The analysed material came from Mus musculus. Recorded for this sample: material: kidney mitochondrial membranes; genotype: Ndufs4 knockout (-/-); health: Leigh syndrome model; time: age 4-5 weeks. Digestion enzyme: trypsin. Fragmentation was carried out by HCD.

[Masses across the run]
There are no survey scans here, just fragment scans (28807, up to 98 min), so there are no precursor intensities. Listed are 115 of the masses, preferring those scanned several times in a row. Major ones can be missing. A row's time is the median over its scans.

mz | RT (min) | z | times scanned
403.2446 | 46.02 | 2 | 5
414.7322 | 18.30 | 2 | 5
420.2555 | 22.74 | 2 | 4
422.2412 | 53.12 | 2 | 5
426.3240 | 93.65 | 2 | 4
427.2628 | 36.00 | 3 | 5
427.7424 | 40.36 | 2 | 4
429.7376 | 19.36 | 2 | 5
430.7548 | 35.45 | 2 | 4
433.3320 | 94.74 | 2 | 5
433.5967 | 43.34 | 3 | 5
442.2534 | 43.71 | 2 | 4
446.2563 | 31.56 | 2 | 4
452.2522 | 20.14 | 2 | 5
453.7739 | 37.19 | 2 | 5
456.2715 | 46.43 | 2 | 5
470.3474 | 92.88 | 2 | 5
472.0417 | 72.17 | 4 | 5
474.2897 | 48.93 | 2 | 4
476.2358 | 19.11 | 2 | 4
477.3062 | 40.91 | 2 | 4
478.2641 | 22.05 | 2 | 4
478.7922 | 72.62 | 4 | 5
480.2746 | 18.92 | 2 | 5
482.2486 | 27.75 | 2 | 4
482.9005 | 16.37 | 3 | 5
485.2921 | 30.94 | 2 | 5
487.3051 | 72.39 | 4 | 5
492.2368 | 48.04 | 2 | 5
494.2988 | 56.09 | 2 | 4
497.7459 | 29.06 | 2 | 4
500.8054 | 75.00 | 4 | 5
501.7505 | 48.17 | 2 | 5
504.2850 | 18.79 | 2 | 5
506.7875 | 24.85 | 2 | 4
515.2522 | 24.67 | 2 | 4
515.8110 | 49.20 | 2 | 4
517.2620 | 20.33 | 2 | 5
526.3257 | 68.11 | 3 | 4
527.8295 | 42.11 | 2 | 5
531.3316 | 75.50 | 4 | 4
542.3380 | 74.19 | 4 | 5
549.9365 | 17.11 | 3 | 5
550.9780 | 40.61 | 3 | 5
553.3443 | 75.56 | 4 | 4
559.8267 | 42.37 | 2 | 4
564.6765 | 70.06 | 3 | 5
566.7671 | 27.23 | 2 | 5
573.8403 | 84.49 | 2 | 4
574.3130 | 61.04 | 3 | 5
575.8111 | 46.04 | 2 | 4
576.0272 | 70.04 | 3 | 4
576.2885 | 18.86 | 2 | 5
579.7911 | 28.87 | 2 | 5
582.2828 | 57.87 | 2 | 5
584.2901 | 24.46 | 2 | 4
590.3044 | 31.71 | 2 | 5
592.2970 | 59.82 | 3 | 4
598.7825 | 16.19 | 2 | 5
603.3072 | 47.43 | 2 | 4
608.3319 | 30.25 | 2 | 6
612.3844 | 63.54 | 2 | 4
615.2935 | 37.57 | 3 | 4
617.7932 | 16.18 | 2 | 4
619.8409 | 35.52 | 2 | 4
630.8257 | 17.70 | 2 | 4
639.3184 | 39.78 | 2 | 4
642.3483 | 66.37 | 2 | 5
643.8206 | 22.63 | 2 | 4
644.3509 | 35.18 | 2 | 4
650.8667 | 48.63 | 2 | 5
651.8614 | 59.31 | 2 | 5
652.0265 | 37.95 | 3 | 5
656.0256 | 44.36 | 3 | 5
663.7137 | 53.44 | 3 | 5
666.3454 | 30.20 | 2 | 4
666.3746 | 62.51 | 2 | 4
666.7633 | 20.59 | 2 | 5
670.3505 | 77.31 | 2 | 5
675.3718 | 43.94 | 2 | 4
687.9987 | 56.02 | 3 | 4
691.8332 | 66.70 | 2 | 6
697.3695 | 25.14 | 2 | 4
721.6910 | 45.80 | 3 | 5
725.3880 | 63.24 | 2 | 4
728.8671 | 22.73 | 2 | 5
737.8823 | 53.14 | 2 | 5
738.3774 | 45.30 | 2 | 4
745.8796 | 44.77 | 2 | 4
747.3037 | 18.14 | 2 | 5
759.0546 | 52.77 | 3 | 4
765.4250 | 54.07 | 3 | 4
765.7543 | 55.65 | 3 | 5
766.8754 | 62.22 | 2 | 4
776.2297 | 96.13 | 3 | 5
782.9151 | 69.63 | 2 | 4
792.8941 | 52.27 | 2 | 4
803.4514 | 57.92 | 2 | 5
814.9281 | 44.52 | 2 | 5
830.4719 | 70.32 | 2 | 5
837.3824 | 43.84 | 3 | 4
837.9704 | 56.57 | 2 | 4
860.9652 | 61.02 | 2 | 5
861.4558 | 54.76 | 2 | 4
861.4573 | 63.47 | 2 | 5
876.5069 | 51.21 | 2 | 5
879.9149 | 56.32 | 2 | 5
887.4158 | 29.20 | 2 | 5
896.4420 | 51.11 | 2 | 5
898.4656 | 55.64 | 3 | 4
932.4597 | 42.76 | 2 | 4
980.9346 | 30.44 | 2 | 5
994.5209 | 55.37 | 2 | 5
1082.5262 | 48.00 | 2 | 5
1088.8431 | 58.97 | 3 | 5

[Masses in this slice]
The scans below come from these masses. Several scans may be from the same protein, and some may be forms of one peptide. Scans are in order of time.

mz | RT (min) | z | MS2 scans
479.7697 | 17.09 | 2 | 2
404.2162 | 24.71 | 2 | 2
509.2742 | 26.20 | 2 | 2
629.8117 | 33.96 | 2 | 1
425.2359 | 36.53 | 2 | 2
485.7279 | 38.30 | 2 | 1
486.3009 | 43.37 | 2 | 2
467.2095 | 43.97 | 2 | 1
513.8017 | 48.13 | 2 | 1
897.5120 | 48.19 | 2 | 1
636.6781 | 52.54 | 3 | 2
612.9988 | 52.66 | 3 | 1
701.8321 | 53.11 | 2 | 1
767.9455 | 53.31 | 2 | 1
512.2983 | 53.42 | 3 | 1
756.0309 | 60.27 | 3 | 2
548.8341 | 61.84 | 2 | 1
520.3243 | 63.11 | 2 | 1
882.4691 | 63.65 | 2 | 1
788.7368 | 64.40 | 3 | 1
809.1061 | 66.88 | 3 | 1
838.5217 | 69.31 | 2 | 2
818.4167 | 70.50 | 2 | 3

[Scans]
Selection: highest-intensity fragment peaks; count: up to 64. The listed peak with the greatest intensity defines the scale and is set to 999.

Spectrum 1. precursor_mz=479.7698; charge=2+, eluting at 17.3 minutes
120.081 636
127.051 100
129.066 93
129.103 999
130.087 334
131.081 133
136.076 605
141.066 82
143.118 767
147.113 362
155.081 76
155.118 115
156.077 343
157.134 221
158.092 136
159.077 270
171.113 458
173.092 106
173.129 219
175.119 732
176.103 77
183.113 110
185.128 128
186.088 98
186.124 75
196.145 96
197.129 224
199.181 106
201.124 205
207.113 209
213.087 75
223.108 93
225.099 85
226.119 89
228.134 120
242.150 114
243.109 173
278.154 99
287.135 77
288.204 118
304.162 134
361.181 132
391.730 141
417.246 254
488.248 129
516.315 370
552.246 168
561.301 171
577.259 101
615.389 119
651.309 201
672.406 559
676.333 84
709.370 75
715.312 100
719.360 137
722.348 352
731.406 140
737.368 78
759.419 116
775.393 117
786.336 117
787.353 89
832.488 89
First choice: TGQGVVLER - confident
Protein: NADH dehydrogenase [ubiquinone] 1 alpha subcomplex subunit 10, mitochondrial (Ndufa10, Q99LC3)
Ion assignments:
| m/z | ion |
|---|---|
| 131.081 | a2 |
| 141.066 | b2-H2O |
| 158.092 | y1-NH3 |
| 159.077 | b2 |
| 175.119 | y1 |
| 243.109 | GQG internal |
| 287.135 | b3 |
| 304.162 | y2 |
| 391.730 | y7-H2O++ |
| 417.246 | y3 |
| 516.315 | y4 |
| 615.389 | y5 |
| 672.406 | y6 |

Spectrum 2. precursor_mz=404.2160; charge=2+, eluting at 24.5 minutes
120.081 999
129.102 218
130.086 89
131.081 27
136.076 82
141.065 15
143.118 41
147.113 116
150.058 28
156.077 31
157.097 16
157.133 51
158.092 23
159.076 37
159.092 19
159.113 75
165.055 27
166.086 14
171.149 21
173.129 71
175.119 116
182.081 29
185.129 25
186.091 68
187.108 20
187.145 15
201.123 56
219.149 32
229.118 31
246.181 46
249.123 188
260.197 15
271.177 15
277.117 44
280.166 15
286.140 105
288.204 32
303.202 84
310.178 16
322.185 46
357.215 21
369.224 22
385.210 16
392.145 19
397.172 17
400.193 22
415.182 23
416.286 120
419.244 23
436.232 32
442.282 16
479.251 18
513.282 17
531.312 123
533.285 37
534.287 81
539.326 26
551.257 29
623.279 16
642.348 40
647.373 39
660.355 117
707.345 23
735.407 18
First choice: FEDLGVK - confident
Protein: Trifunctional enzyme subunit alpha, mitochondrial (Hadha, Q8BMS1)
Ion assignments:
| m/z | ion |
|---|---|
| 120.081 | imm. F |
| 129.102 | y1-H2O |
| 130.086 | y1-NH3 |
| 147.113 | y1 |
| 157.097 | GV internal |
| 201.123 | DL-CO internal |
| 229.118 | DL internal |
| 246.181 | y2 |
| 249.123 | a2 |
| 277.117 | b2 |
| 286.140 | DLG internal |
| 303.202 | y3 |
| 385.210 | DLGV internal |
| 392.145 | b3 |
| 415.182 | EDLG internal |
| 416.286 | y4 |
| 531.312 | y5 |
| 642.348 | y6-H2O |
| 660.355 | y6 |

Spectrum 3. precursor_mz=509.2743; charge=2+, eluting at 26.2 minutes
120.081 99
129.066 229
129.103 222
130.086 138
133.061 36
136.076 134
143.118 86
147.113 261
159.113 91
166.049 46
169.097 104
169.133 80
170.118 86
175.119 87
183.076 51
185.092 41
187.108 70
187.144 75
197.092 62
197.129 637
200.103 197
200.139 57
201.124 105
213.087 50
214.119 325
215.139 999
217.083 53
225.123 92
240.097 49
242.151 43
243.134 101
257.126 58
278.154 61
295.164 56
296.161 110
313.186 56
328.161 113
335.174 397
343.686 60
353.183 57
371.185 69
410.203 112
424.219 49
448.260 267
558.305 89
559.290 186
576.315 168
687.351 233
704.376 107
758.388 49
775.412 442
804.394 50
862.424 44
First choice: EIAQQLGMK - confident
Protein: NADH dehydrogenase [ubiquinone] 1 alpha subcomplex subunit 10, mitochondrial (Ndufa10, Q99LC3)
Ion assignments:
| m/z | ion |
|---|---|
| 129.103 | y1-H2O |
| 130.086 | y1-NH3 |
| 147.113 | y1 |
| 200.103 | AQ internal |
| 215.139 | a2 |
| 225.123 | b2-H2O |
| 242.151 | QL internal |
| 243.134 | b2 |
| 257.126 | QQ internal |
| 278.154 | y2 |
| 296.161 | b3-H2O |
| 313.186 | IAQ internal |
| 328.161 | AQQ internal |
| 335.174 | y3 |
| 424.219 | b4-H2O |
| 448.260 | y4 |
| 559.290 | y5-NH3 |
| 576.315 | y5 |
| 687.351 | y6-NH3 |
| 704.376 | y6 |
| 758.388 | y7-NH3 |
| 775.412 | y7 |

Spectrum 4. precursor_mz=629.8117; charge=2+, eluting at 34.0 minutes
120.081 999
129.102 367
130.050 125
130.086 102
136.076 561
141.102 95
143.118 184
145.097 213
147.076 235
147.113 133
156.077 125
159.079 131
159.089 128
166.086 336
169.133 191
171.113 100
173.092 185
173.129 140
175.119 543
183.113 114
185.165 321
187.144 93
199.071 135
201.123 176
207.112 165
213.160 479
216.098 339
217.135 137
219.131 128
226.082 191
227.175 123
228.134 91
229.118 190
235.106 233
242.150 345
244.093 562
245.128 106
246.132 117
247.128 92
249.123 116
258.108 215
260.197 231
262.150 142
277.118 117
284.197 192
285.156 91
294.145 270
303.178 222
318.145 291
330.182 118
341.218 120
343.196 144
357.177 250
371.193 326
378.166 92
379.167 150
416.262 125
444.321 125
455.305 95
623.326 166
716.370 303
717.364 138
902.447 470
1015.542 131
First choice: NEIWANDQIR - confident
Protein: Trifunctional enzyme subunit alpha, mitochondrial (Hadha, Q8BMS1)
Ion assignments:
| m/z | ion |
|---|---|
| 159.089 | imm. W |
| 175.119 | y1 |
| 216.098 | a2 |
| 226.082 | b2-H2O |
| 244.093 | b2 |
| 357.177 | b3 |
| 416.262 | y3 |
| 716.370 | y6 |
| 902.447 | y7 |

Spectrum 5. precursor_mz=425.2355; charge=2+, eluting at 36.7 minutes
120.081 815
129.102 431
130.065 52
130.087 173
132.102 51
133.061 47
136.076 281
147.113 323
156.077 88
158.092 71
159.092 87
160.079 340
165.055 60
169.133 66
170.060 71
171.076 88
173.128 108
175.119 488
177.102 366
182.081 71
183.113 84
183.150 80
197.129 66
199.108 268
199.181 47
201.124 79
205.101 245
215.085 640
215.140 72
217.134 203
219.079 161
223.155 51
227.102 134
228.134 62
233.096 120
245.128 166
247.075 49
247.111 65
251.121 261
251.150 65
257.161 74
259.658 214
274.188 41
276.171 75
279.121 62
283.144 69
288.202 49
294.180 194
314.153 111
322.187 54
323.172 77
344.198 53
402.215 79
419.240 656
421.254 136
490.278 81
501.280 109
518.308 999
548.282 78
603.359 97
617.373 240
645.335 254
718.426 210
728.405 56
First choice: MTVPFVR - confident
Protein: Trifunctional enzyme subunit alpha, mitochondrial (Hadha, Q8BMS1)
Ion assignments:
| m/z | ion |
|---|---|
| 120.081 | imm. F |
| 158.092 | y1-NH3 |
| 169.133 | VP-CO internal |
| 173.128 | TV-CO internal |
| 175.119 | y1 |
| 183.113 | TV-H2O internal |
| 197.129 | VP internal |
| 201.124 | TV internal |
| 205.101 | a2 |
| 215.085 | b2-H2O |
| 217.134 | PF-CO internal |
| 233.096 | b2 |
| 245.128 | PF internal |
| 257.161 | y2-NH3 |
| 259.658 | y4++ |
| 274.188 | y2 |
| 314.153 | b3-H2O |
| 344.198 | VPF internal |
| 421.254 | y3 |
| 501.280 | y4-NH3 |
| 518.308 | y4 |
| 617.373 | y5 |
| 718.426 | y6 |

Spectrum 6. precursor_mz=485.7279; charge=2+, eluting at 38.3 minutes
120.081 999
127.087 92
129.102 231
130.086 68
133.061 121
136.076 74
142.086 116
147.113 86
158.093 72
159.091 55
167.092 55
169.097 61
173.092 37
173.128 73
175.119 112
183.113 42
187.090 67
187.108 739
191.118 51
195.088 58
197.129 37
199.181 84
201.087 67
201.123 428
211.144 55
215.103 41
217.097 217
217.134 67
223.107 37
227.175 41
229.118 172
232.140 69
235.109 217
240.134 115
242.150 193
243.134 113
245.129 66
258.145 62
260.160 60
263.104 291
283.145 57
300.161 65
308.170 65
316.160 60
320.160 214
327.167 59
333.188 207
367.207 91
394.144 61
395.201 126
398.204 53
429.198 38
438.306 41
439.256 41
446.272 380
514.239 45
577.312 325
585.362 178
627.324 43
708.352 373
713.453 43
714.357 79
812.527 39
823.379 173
First choice: FDMMLTGR - confident
Protein: Trifunctional enzyme subunit alpha, mitochondrial (Hadha, Q8BMS1)
Ion assignments:
| m/z | ion |
|---|---|
| 120.081 | imm. F |
| 158.093 | y1-NH3 |
| 175.119 | y1 |
| 232.140 | y2 |
| 235.109 | a2 |
| 263.104 | b2 |
| 316.160 | y3-NH3 |
| 333.188 | y3 |
| 394.144 | b3 |
| 446.272 | y4 |
| 577.312 | y5 |
| 708.352 | y6 |
| 823.379 | y7 |

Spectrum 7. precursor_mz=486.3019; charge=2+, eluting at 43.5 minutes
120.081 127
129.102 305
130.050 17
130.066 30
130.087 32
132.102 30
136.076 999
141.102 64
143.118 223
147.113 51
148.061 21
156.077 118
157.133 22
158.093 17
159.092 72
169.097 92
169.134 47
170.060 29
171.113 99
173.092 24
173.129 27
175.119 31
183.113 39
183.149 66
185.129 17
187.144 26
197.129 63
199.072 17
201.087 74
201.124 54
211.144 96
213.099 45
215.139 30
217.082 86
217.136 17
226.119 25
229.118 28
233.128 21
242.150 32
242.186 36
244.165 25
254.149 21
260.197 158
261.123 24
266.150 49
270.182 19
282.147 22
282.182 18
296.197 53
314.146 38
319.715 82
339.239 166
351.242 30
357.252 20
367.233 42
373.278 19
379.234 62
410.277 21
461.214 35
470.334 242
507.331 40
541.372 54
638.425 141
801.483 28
First choice: GLYPAPLKI - confident
Protein: Trifunctional enzyme subunit alpha, mitochondrial (Hadha, Q8BMS1)
Ion assignments:
| m/z | ion |
|---|---|
| 132.102 | y1 |
| 136.076 | imm. Y |
| 141.102 | PA-CO internal |
| 143.118 | a2 |
| 169.097 | PA internal |
| 171.113 | b2 |
| 183.149 | PL-CO internal |
| 211.144 | PL internal |
| 233.128 | YP-CO internal |
| 242.186 | y2-H2O |
| 260.197 | y2 |
| 261.123 | YP internal |
| 266.150 | PAP internal |
| 282.182 | APL internal |
| 319.715 | y6++ |
| 339.239 | PLK internal |
| 373.278 | y3 |
| 379.234 | PAPL internal |
| 410.277 | APLK internal |
| 470.334 | y4 |
| 507.331 | PAPLK internal |
| 541.372 | y5 |
| 638.425 | y6 |
| 801.483 | y7 |

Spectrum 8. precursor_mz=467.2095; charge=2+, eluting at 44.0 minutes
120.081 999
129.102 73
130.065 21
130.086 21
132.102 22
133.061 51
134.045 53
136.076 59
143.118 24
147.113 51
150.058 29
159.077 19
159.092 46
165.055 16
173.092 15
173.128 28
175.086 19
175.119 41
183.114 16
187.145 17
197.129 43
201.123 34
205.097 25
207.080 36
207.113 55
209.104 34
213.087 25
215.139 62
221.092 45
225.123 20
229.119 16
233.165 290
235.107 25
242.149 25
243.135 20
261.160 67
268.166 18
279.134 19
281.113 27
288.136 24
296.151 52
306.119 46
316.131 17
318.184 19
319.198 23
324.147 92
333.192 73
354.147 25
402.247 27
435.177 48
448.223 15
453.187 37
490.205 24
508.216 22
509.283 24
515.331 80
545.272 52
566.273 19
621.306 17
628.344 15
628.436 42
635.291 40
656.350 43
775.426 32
First choice: HWEISFD - leaning
Protein: Cubilin (Cubn, Q9JLB4), if the peptide is right
Ion assignments:
| m/z | ion |
|---|---|
| 120.081 | imm. F |
| 134.045 | y1 |
| 159.092 | imm. W |
| 173.128 | IS-CO internal |
| 183.114 | IS-H2O internal |
| 201.123 | IS internal |
| 207.113 | SF-CO internal |
| 215.139 | EI-CO internal |
| 225.123 | EI-H2O internal |
| 235.107 | SF internal |
| 243.135 | EI internal |
| 281.113 | y2 |
| 288.136 | WE-CO internal |
| 296.151 | a2 |
| 316.131 | WE internal |
| 324.147 | b2 |
| 435.177 | b3-H2O |
| 453.187 | b3 |
| 566.273 | b4 |
| 635.291 | b5-H2O |

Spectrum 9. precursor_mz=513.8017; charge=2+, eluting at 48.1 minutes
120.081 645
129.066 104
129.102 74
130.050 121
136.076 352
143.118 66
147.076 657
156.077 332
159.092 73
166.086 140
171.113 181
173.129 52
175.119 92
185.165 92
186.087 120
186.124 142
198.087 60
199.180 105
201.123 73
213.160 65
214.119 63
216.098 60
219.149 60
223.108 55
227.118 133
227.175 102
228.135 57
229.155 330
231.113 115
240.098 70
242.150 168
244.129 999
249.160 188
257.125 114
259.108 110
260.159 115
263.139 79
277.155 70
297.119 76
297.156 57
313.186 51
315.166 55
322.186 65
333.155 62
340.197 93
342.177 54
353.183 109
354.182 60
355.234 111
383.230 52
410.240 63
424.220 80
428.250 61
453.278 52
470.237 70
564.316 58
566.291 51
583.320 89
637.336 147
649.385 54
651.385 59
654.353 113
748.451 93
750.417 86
First choice: NVQQLAILGA - confident
Protein: Trifunctional enzyme subunit alpha, mitochondrial (Hadha, Q8BMS1)
Ion assignments:
| m/z | ion |
|---|---|
| 129.066 | y2-H2O |
| 147.076 | y2 |
| 186.124 | a2 |
| 214.119 | b2 |
| 242.150 | y3-H2O |
| 260.159 | y3 |
| 342.177 | b3 |
| 355.234 | y4-H2O |
| 470.237 | b4 |
| 566.291 | b5-NH3 |
| 583.320 | b5 |
| 637.336 | b6-NH3 |
| 654.353 | b6 |
| 750.417 | b7-NH3 |

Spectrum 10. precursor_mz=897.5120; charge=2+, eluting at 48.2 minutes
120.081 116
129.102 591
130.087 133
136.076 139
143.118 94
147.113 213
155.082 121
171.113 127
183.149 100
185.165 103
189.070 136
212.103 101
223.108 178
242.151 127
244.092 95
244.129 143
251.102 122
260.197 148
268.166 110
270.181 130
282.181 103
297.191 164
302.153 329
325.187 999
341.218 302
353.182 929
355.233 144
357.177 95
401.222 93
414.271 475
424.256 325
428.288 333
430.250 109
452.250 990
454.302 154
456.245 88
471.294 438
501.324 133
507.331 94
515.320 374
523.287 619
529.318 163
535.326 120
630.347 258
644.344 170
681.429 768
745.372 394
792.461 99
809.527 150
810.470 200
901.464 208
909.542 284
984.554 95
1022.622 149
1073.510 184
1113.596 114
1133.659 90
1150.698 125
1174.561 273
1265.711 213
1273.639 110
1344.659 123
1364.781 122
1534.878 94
First choice: KMGLVDQLVEPLGPGIK - confident
Protein: Trifunctional enzyme subunit alpha, mitochondrial (Hadha, Q8BMS1)
Ion assignments:
| m/z | ion |
|---|---|
| 129.102 | y1-H2O |
| 130.087 | y1-NH3 |
| 147.113 | y1 |
| 212.103 | GPG internal |
| 260.197 | y2 |
| 268.166 | PLG internal |
| 270.181 | GLV internal |
| 302.153 | MGL internal |
| 325.187 | LGPG internal |
| 341.218 | QLV internal |
| 357.177 | DQL internal |
| 401.222 | MGLV internal |
| 414.271 | y4 |
| 430.250 | b4 |
| 456.245 | LVDQ internal |
| 471.294 | y5 |
| 501.324 | a5 |
| 529.318 | b5 |
| 535.326 | PLGPGI internal |
| 644.344 | b6 |
| 681.429 | y7 |
| 792.461 | y8-H2O |
| 810.470 | y8 |
| 909.542 | y9 |
| 984.554 | b9 |
| 1022.622 | y10 |
| 1113.596 | b10 |
| 1133.659 | y11-NH3 |
| 1265.711 | y12 |
| 1364.781 | y13 |
| 1534.878 | y15 |

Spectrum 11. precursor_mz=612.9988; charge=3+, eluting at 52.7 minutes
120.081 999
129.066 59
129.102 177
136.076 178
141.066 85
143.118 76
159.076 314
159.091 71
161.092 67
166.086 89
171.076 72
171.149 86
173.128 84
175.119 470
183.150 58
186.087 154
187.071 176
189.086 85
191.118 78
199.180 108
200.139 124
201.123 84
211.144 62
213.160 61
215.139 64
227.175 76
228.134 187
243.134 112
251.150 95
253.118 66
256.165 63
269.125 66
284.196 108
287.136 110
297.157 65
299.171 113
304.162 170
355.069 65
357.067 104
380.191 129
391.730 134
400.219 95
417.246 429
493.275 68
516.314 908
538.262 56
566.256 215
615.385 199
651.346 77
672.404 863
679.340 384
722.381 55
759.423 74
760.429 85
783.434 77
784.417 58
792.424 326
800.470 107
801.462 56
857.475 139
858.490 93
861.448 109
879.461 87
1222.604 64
Against scan 1, the neutral mass is about 878.45 Da heavier. Recurring here: scan 1's y1, y2, y3, y4, y5 and y6.
First choice: DALEHLLSTGQGVVLER - confident
Protein: NADH dehydrogenase [ubiquinone] 1 alpha subcomplex subunit 10, mitochondrial (Ndufa10, Q99LC3)
Ion assignments:
| m/z | ion |
|---|---|
| 159.076 | a2 |
| 161.092 | ST-CO internal |
| 171.076 | ST-H2O internal |
| 173.128 | LS-CO internal |
| 175.119 | y1 |
| 186.087 | GQ internal |
| 187.071 | b2 |
| 189.086 | ST internal |
| 199.180 | LL-CO internal |
| 201.123 | LS internal |
| 213.160 | VL internal |
| 215.139 | LE-CO internal |
| 227.175 | LL internal |
| 243.134 | LE internal |
| 251.150 | HL internal |
| 256.165 | GVV internal |
| 287.136 | y2-NH3 |
| 304.162 | y2 |
| 380.191 | LEH internal |
| 391.730 | y7-H2O++ |
| 400.219 | y3-NH3 |
| 417.246 | y3 |
| 493.275 | LEHL internal |
| 516.314 | y4 |
| 538.262 | a5 |
| 566.256 | b5 |
| 615.385 | y5 |
| 651.346 | a6 |
| 672.404 | y6 |
| 679.340 | b6 |
| 783.434 | y7-NH3 |
| 792.424 | b7 |
| 800.470 | y7 |
| 861.448 | b8-H2O |
| 879.461 | b8 |
| 1222.604 | b12 |

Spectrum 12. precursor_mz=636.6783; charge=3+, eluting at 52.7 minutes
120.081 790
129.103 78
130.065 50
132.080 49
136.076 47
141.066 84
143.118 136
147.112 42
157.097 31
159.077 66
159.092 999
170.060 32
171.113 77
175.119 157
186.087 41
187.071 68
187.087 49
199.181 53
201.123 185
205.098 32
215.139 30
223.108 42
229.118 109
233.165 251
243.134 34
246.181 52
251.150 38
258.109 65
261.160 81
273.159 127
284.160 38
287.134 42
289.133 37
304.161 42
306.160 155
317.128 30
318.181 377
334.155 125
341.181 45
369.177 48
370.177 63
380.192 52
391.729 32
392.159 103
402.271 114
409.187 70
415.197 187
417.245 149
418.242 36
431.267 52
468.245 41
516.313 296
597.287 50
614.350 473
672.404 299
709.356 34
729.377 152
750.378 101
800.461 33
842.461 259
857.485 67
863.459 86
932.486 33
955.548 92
Compared with scan 11, this peptide measures about 71.04 Da heavier. Recurring here: scan 11's y1, y2, y3, y4, y6 and y7. Shifted by that mass: scan 11's b2 to 258.109 (b3 here), b6 to 750.378 (b7 here), b7 to 863.459 (b8 here).
First choice: ADALEHLLSTGQGVVLER - confident
Protein: NADH dehydrogenase [ubiquinone] 1 alpha subcomplex subunit 10, mitochondrial (Ndufa10, Q99LC3)
Ion assignments:
| m/z | ion |
|---|---|
| 159.077 | a2 |
| 175.119 | y1 |
| 187.071 | b2 |
| 258.109 | b3 |
| 287.134 | y2-NH3 |
| 304.161 | y2 |
| 391.729 | y7-H2O++ |
| 417.245 | y3 |
| 516.313 | y4 |
| 672.404 | y6 |
| 750.378 | b7 |
| 800.461 | y7 |
| 857.485 | y8 |
| 863.459 | b8 |
| 932.486 | b9-H2O |

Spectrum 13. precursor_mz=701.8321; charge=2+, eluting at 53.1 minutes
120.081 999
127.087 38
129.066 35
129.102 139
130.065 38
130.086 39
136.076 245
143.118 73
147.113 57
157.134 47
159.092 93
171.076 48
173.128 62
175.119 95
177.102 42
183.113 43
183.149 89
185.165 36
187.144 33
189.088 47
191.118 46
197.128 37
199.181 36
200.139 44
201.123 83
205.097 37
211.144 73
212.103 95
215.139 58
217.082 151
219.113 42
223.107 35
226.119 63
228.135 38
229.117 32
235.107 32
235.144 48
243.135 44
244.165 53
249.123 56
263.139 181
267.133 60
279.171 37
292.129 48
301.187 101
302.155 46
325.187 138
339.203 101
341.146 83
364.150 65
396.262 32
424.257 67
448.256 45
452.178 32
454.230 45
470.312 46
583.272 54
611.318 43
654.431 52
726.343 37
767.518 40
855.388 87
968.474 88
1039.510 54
First choice: TDFALEDYFGPK - confident
Protein: Cubilin (Cubn, Q9JLB4)
Ion assignments:
| m/z | ion |
|---|---|
| 120.081 | imm. F |
| 129.102 | y1-H2O |
| 130.086 | y1-NH3 |
| 136.076 | imm. Y |
| 147.113 | y1 |
| 177.102 | FG-CO internal |
| 189.088 | a2 |
| 191.118 | FA-CO internal |
| 205.097 | FG internal |
| 215.139 | LE-CO internal |
| 217.082 | b2 |
| 219.113 | FA internal |
| 243.135 | LE internal |
| 244.165 | y2 |
| 301.187 | y3 |
| 364.150 | b3 |
| 448.256 | y4 |
| 611.318 | y5 |
| 726.343 | y6 |
| 855.388 | y7 |
| 968.474 | y8 |
| 1039.510 | y9 |

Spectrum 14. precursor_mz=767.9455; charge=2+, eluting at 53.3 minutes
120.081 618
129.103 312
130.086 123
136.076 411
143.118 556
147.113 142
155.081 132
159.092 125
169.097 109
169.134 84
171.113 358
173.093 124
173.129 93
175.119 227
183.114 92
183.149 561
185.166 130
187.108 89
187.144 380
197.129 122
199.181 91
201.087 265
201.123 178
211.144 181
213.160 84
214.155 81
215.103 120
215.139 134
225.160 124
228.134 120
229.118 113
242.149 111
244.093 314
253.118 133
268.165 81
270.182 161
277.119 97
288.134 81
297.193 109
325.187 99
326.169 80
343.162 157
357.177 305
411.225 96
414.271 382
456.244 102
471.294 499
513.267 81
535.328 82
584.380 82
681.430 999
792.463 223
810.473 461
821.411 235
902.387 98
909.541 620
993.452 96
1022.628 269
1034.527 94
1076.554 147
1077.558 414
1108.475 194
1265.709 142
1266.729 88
Compared with scan 10, the neutral mass is about 259.13 Da lighter. Recurring here: that scan's y1, y4, y5, y7, y8, y9, y10 and y12. Moved by the same mass: scan 10's b4 to 171.113 (b2 here), b5 to 270.182 (b3 here).
First choice: GLVDQLVEPLGPGIK - confident
Protein: Trifunctional enzyme subunit alpha, mitochondrial (Hadha, Q8BMS1)
Ion assignments:
| m/z | ion |
|---|---|
| 129.103 | y1-H2O |
| 130.086 | y1-NH3 |
| 143.118 | a2 |
| 147.113 | y1 |
| 171.113 | b2 |
| 268.165 | PLG internal |
| 270.182 | b3 |
| 325.187 | LGPG internal |
| 326.169 | VEP internal |
| 343.162 | VDQ internal |
| 357.177 | DQL internal |
| 414.271 | y4 |
| 456.244 | LVDQ internal |
| 471.294 | y5 |
| 513.267 | b5 |
| 535.328 | PLGPGI internal |
| 584.380 | y6 |
| 681.430 | y7 |
| 792.463 | y8-H2O |
| 810.473 | y8 |
| 909.541 | y9 |
| 1022.628 | y10 |
| 1265.709 | y12 |

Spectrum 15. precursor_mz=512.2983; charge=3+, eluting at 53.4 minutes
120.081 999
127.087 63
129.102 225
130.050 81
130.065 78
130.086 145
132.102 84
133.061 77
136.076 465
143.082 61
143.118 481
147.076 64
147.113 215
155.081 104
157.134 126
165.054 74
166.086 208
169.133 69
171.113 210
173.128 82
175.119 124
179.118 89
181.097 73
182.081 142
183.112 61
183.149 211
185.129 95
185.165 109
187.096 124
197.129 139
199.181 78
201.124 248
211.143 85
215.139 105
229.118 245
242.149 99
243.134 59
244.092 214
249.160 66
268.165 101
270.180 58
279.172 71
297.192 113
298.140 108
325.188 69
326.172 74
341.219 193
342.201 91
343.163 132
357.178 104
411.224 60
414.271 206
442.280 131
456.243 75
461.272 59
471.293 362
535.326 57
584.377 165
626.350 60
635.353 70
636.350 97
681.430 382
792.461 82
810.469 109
The same neutral mass as scan 14, in a different charge state and at about the same time. The peaks in common include scan 14's b2, b3, y1, y4, y5, y6, y7 and y8.
First choice: GLVDQLVEPLGPGIK - confident
Protein: Trifunctional enzyme subunit alpha, mitochondrial (Hadha, Q8BMS1)
Ion assignments:
| m/z | ion |
|---|---|
| 129.102 | y1-H2O |
| 130.086 | y1-NH3 |
| 143.118 | a2 |
| 147.113 | y1 |
| 171.113 | b2 |
| 268.165 | PLG internal |
| 270.180 | b3 |
| 325.188 | LGPG internal |
| 326.172 | VEP internal |
| 341.219 | y7++ |
| 342.201 | LVE internal |
| 343.163 | VDQ internal |
| 357.178 | DQL internal |
| 414.271 | y4 |
| 456.243 | LVDQ internal |
| 471.293 | y5 |
| 535.326 | PLGPGI internal |
| 584.377 | y6 |
| 626.350 | b6 |
| 681.430 | y7 |
| 792.461 | y8-H2O |
| 810.469 | y8 |

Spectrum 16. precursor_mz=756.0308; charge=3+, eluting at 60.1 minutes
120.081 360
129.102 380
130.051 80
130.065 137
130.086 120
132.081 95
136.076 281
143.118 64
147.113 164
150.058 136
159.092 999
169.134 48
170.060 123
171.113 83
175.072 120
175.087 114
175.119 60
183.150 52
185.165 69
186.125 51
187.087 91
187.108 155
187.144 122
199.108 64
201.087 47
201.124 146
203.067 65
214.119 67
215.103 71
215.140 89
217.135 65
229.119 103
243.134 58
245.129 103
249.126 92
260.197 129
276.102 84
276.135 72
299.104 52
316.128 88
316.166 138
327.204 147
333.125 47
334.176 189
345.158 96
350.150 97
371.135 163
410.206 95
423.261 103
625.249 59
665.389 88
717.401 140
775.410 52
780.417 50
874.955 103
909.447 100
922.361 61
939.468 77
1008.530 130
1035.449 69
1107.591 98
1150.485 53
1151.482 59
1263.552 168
First choice: DSWEAEDPTKVVEDIEYLK - confident
Protein: NADH dehydrogenase [ubiquinone] 1 alpha subcomplex subunit 10, mitochondrial (Ndufa10, Q99LC3)
Ion assignments:
| m/z | ion |
|---|---|
| 129.102 | y1-H2O |
| 130.086 | y1-NH3 |
| 136.076 | imm. Y |
| 147.113 | y1 |
| 159.092 | imm. W |
| 175.072 | a2 |
| 203.067 | b2 |
| 260.197 | y2 |
| 327.204 | PTK internal |
| 371.135 | b3-H2O |
| 423.261 | y3 |
| 665.389 | y5 |
| 717.401 | y12++ |
| 780.417 | y6 |
| 874.955 | y15++ |
| 909.447 | y7 |
| 939.468 | y16++ |
| 1008.530 | y8 |
| 1107.591 | y9 |

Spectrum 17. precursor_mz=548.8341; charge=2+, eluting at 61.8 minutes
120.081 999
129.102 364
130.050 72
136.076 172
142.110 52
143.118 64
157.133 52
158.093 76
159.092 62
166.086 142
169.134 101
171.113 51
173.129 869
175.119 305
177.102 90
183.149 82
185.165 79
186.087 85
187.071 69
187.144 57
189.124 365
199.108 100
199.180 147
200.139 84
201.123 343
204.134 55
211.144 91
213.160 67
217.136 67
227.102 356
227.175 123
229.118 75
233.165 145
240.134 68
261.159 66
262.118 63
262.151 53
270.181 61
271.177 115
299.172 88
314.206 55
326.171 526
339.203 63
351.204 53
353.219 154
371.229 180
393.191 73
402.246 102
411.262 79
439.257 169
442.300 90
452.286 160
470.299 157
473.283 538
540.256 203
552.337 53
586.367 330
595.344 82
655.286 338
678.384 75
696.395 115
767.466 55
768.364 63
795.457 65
First choice: TVLGVPEVLLG - confident
Protein: Trifunctional enzyme subunit alpha, mitochondrial (Hadha, Q8BMS1)
Ion assignments:
| m/z | ion |
|---|---|
| 171.113 | y2-H2O |
| 173.129 | a2 |
| 189.124 | y2 |
| 201.123 | b2 |
| 270.181 | VLG internal |
| 314.206 | b3 |
| 326.171 | VPE internal |
| 353.219 | b4-H2O |
| 371.229 | b4 |
| 439.257 | PEVL internal |
| 442.300 | a5 |
| 452.286 | b5-H2O |
| 470.299 | b5 |
| 552.337 | PEVLL internal |
| 678.384 | b7-H2O |
| 696.395 | b7 |
| 767.466 | a8 |
| 795.457 | b8 |

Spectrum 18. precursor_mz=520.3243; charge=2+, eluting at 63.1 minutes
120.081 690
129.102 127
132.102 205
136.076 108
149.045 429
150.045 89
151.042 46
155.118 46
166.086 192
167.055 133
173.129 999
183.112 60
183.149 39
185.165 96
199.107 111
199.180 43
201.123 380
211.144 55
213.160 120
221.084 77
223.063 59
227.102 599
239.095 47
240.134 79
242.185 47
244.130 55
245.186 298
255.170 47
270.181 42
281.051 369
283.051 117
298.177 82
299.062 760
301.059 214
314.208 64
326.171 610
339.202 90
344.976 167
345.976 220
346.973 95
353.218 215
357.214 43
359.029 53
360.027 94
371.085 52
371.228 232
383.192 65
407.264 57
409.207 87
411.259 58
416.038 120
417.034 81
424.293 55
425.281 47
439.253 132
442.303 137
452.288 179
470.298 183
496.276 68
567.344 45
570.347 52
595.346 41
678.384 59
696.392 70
Compared with scan 17, this peptide measures about 57.02 Da lighter. The peaks in common include that scan's b2, b3, b4, b5 and b7. Moved by the same mass: that scan's y2 to 132.102 (y1 here).
First choice: TVLGVPEVLL - confident
Protein: Trifunctional enzyme subunit alpha, mitochondrial (Hadha, Q8BMS1)
Ion assignments:
| m/z | ion |
|---|---|
| 132.102 | y1 |
| 173.129 | a2 |
| 183.112 | b2-H2O |
| 201.123 | b2 |
| 245.186 | y2 |
| 270.181 | VLG internal |
| 314.208 | b3 |
| 326.171 | VPE internal |
| 353.218 | b4-H2O |
| 371.228 | b4 |
| 383.192 | GVPE internal |
| 439.253 | PEVL internal |
| 442.303 | a5 |
| 452.288 | b5-H2O |
| 470.298 | b5 |
| 567.344 | b6 |
| 570.347 | y5 |
| 678.384 | b7-H2O |
| 696.392 | b7 |

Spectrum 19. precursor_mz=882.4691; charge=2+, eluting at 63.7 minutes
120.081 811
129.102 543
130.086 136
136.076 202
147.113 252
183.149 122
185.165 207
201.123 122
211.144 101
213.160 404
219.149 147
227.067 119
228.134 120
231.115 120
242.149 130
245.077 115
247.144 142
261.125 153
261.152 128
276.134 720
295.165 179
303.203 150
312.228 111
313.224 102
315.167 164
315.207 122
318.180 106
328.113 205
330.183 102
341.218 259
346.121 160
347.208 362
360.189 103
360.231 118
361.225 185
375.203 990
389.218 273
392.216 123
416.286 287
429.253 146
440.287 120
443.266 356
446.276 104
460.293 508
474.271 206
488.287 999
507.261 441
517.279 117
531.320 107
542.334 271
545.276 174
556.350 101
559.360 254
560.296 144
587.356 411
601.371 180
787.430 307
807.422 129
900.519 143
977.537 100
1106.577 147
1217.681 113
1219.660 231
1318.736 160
Compared with scan 2, the neutral mass is about 956.51 Da heavier. Recurring here: that scan's y1, y3, y4 and y5.
First choice: KADMVIEAVFEDLGVK - confident
Protein: Trifunctional enzyme subunit alpha, mitochondrial (Hadha, Q8BMS1)
Ion assignments:
| m/z | ion |
|---|---|
| 120.081 | imm. F |
| 129.102 | y1-H2O |
| 130.086 | y1-NH3 |
| 147.113 | y1 |
| 303.203 | y3 |
| 315.167 | b3 |
| 416.286 | y4 |
| 517.279 | a5 |
| 531.320 | y5 |
| 545.276 | b5 |
| 807.422 | y7 |
| 977.537 | y9 |
| 1106.577 | y10 |
| 1219.660 | y11 |
| 1318.736 | y12 |

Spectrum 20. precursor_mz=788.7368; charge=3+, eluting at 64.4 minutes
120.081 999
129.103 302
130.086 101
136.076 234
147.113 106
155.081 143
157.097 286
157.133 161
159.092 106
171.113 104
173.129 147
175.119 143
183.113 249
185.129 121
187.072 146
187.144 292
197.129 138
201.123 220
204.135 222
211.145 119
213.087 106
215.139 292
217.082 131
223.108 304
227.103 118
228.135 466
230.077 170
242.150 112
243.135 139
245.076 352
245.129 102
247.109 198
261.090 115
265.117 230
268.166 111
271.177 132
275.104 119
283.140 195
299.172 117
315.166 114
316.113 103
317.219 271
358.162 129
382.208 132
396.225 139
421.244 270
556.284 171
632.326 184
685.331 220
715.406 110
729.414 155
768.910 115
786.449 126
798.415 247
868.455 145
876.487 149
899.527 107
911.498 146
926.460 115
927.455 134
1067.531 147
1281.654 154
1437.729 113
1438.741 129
First choice: VGAATLADEVGVDVAQHVAEDLGK - confident
Protein: Trifunctional enzyme subunit alpha, mitochondrial (Hadha, Q8BMS1)
Ion assignments:
| m/z | ion |
|---|---|
| 129.103 | a2 |
| 130.086 | y1-NH3 |
| 147.113 | y1 |
| 157.097 | b2 |
| 204.135 | y2 |
| 228.135 | b3 |
| 271.177 | a4 |
| 299.172 | b4 |
| 316.113 | ADE internal |
| 317.219 | y3 |
| 358.162 | EDL internal |
| 382.208 | b5-H2O |
| 632.326 | y6 |
| 768.910 | y15++ |
| 868.455 | y8 |
| 926.460 | y18++ |
| 1281.654 | y12 |
| 1437.729 | y14 |
| 1438.741 | y14 iso1 |

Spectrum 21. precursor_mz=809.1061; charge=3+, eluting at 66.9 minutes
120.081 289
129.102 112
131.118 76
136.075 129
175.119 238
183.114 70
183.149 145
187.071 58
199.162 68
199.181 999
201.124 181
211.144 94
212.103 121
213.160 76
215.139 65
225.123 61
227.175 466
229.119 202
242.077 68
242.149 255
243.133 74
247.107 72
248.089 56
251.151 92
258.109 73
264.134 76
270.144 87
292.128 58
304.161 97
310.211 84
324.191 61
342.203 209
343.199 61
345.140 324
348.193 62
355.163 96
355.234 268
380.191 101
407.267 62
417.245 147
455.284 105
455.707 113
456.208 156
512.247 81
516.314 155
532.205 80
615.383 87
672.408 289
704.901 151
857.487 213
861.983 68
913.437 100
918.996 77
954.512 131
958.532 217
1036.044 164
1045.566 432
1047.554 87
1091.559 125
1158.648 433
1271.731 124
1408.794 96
Compared with scan 12, this peptide measures about 517.28 Da heavier. The peaks in common include that scan's y1, y2, y3, y4, y6 and y8.
First choice: LLQYADALEHLLSTGQGVVLER - confident
Protein: NADH dehydrogenase [ubiquinone] 1 alpha subcomplex subunit 10, mitochondrial (Ndufa10, Q99LC3)
Ion assignments:
| m/z | ion |
|---|---|
| 136.075 | imm. Y |
| 175.119 | y1 |
| 183.114 | LS-H2O internal |
| 187.071 | AD internal |
| 199.181 | a2 |
| 201.124 | LS internal |
| 213.160 | VL internal |
| 215.139 | LE-CO internal |
| 225.123 | LE-H2O internal |
| 227.175 | b2 |
| 242.149 | LQ internal |
| 243.133 | LE internal |
| 251.151 | HL internal |
| 258.109 | ADA internal |
| 264.134 | QY-CO internal |
| 292.128 | QY internal |
| 304.161 | y2 |
| 324.191 | VLE-H2O internal |
| 342.203 | VLE internal |
| 355.234 | b3 |
| 380.191 | LEH internal |
| 417.245 | y3 |
| 516.314 | y4 |
| 615.383 | y5 |
| 672.408 | y6 |
| 704.901 | y13++ |
| 857.487 | y8 |
| 918.996 | y17++ |
| 954.512 | y18++ |
| 958.532 | y9 |
| 1036.044 | y19++ |
| 1045.566 | y10 |
| 1091.559 | y20-NH3++ |
| 1158.648 | y11 |
| 1271.731 | y12 |
| 1408.794 | y13 |

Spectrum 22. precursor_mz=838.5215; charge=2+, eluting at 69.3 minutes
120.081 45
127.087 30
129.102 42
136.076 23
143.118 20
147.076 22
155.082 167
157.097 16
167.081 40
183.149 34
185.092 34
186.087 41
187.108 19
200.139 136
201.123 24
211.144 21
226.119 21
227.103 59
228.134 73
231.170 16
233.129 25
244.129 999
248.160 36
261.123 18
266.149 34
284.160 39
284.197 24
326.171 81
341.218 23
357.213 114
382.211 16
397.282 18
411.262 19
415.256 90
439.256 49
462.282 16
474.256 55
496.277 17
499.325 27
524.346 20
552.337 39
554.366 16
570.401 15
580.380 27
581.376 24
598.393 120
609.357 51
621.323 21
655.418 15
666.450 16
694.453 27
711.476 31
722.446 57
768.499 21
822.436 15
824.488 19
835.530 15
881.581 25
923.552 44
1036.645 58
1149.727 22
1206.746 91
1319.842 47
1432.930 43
First choice: KTVLGVPEVLLGILPGA - confident
Protein: Trifunctional enzyme subunit alpha, mitochondrial (Hadha, Q8BMS1)
Ion assignments:
| m/z | ion |
|---|---|
| 127.087 | PG-CO internal |
| 129.102 | GV-CO internal |
| 147.076 | y2 |
| 155.082 | PG internal |
| 157.097 | GV internal |
| 183.149 | LP-CO internal |
| 201.123 | TV internal |
| 211.144 | LP internal |
| 226.119 | y3-H2O |
| 227.103 | PE internal |
| 244.129 | y3 |
| 284.197 | LLG internal |
| 326.171 | VPE internal |
| 357.213 | y4 |
| 397.282 | LLGI internal |
| 439.256 | PEVL internal |
| 462.282 | b9++ |
| 499.325 | b5 |
| 552.337 | PEVLL internal |
| 570.401 | a6 |
| 580.380 | b6-H2O |
| 598.393 | b6 |
| 609.357 | PEVLLG internal |
| 824.488 | b8 |
| 923.552 | b9 |
| 1036.645 | b10 |
| 1149.727 | b11 |
| 1206.746 | b12 |
| 1319.842 | b13 |

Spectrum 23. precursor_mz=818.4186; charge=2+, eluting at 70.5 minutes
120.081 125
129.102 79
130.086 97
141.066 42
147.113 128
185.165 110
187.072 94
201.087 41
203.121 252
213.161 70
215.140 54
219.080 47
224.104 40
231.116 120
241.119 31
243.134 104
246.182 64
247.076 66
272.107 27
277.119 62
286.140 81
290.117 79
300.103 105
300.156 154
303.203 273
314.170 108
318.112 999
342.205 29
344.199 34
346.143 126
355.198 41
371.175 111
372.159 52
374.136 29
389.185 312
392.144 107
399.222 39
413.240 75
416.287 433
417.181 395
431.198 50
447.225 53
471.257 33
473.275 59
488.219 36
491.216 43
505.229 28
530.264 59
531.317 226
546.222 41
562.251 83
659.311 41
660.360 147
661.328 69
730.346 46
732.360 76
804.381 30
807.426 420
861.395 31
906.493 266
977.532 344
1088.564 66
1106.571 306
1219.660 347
Relative to scan 19, this peptide measures about 128.10 Da lighter. Recurring here: scan 19's y1, y3, y4, y5, y7, y9, y10 and y11. Shifted by that mass: that scan's b3 to 187.072 (b2 here), b5 to 417.181 (b4 here).
First choice: ADMVIEAVFEDLGVK - confident
Protein: Trifunctional enzyme subunit alpha, mitochondrial (Hadha, Q8BMS1)
Ion assignments:
| m/z | ion |
|---|---|
| 120.081 | imm. F |
| 129.102 | y1-H2O |
| 130.086 | y1-NH3 |
| 147.113 | y1 |
| 185.165 | VI-CO internal |
| 187.072 | b2 |
| 201.087 | EA internal |
| 203.121 | MV-CO internal |
| 213.161 | VI internal |
| 215.140 | IE-CO internal |
| 219.080 | DM-CO internal |
| 231.116 | MV internal |
| 243.134 | IE internal |
| 246.182 | y2 |
| 247.076 | DM internal |
| 277.119 | FE internal |
| 286.140 | DLG internal |
| 290.117 | a3 |
| 300.103 | b3-H2O |
| 300.156 | EAV internal |
| 303.203 | y3 |
| 314.170 | IEA internal |
| 318.112 | b3 |
| 342.205 | VIE internal |
| 344.199 | MVI internal |
| 346.143 | DMV internal |
| 374.136 | FED-H2O internal |
| 389.185 | a4 |
| 392.144 | FED internal |
| 413.240 | VIEA internal |
| 416.287 | y4 |
| 417.181 | b4 |
| 447.225 | EAVF internal |
| 491.216 | VFED internal |
| 505.229 | FEDL internal |
| 530.264 | b5 |
| 531.317 | y5 |
| 659.311 | b6 |
| 660.360 | y6 |
| 730.346 | b7 |
| 807.426 | y7 |
| 906.493 | y8 |
| 977.532 | y9 |
| 1088.564 | y10-H2O |
| 1106.571 | y10 |
| 1219.660 | y11 |

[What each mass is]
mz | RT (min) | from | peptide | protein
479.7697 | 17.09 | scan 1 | TGQGVVLER | Ndufa10
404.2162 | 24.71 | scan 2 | FEDLGVK | Hadha
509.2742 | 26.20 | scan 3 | EIAQQLGMK | Ndufa10
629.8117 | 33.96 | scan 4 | NEIWANDQIR | Hadha
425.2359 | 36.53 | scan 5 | MTVPFVR | Hadha
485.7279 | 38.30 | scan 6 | FDMMLTGR | Hadha
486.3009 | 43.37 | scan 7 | GLYPAPLKI | Hadha
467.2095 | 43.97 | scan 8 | HWEISFD (uncertain) | Cubn, if the peptide is right
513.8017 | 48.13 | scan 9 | NVQQLAILGA | Hadha
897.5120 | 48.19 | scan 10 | KMGLVDQLVEPLGPGIK | Hadha
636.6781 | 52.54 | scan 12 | ADALEHLLSTGQGVVLER | Ndufa10
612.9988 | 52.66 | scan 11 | DALEHLLSTGQGVVLER | Ndufa10
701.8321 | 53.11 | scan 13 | TDFALEDYFGPK | Cubn
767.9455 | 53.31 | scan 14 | GLVDQLVEPLGPGIK | Hadha
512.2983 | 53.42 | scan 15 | GLVDQLVEPLGPGIK | Hadha
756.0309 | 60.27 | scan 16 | DSWEAEDPTKVVEDIEYLK | Ndufa10
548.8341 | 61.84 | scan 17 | TVLGVPEVLLG | Hadha
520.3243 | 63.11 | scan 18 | TVLGVPEVLL | Hadha
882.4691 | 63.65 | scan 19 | KADMVIEAVFEDLGVK | Hadha
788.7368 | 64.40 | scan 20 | VGAATLADEVGVDVAQHVAEDLGK | Hadha
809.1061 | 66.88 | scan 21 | LLQYADALEHLLSTGQGVVLER | Ndufa10
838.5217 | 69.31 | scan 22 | KTVLGVPEVLLGILPGA | Hadha
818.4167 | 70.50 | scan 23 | ADMVIEAVFEDLGVK | Hadha

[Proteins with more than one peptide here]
- Scans 1, 3, 11, 12, 16 and 21: 6 peptides of NADH dehydrogenase [ubiquinone] 1 alpha subcomplex subunit 10, mitochondrial (Ndufa10, Q99LC3). These scans cover residues 76-84, 140-161 and 259-277 of its 355 residues.
- Scans 2, 4, 5, 6, 7, 9, 10, 14, 15, 17, 18, 19, 20, 22 and 23: 14 peptides of Trifunctional enzyme subunit alpha, mitochondrial (Hadha, Q8BMS1). These scans cover residues 77-86, 166-182, 198-205, 214-230, 273-279, 296-304, 360-369, 440-455 and 582-605 of its 763 residues.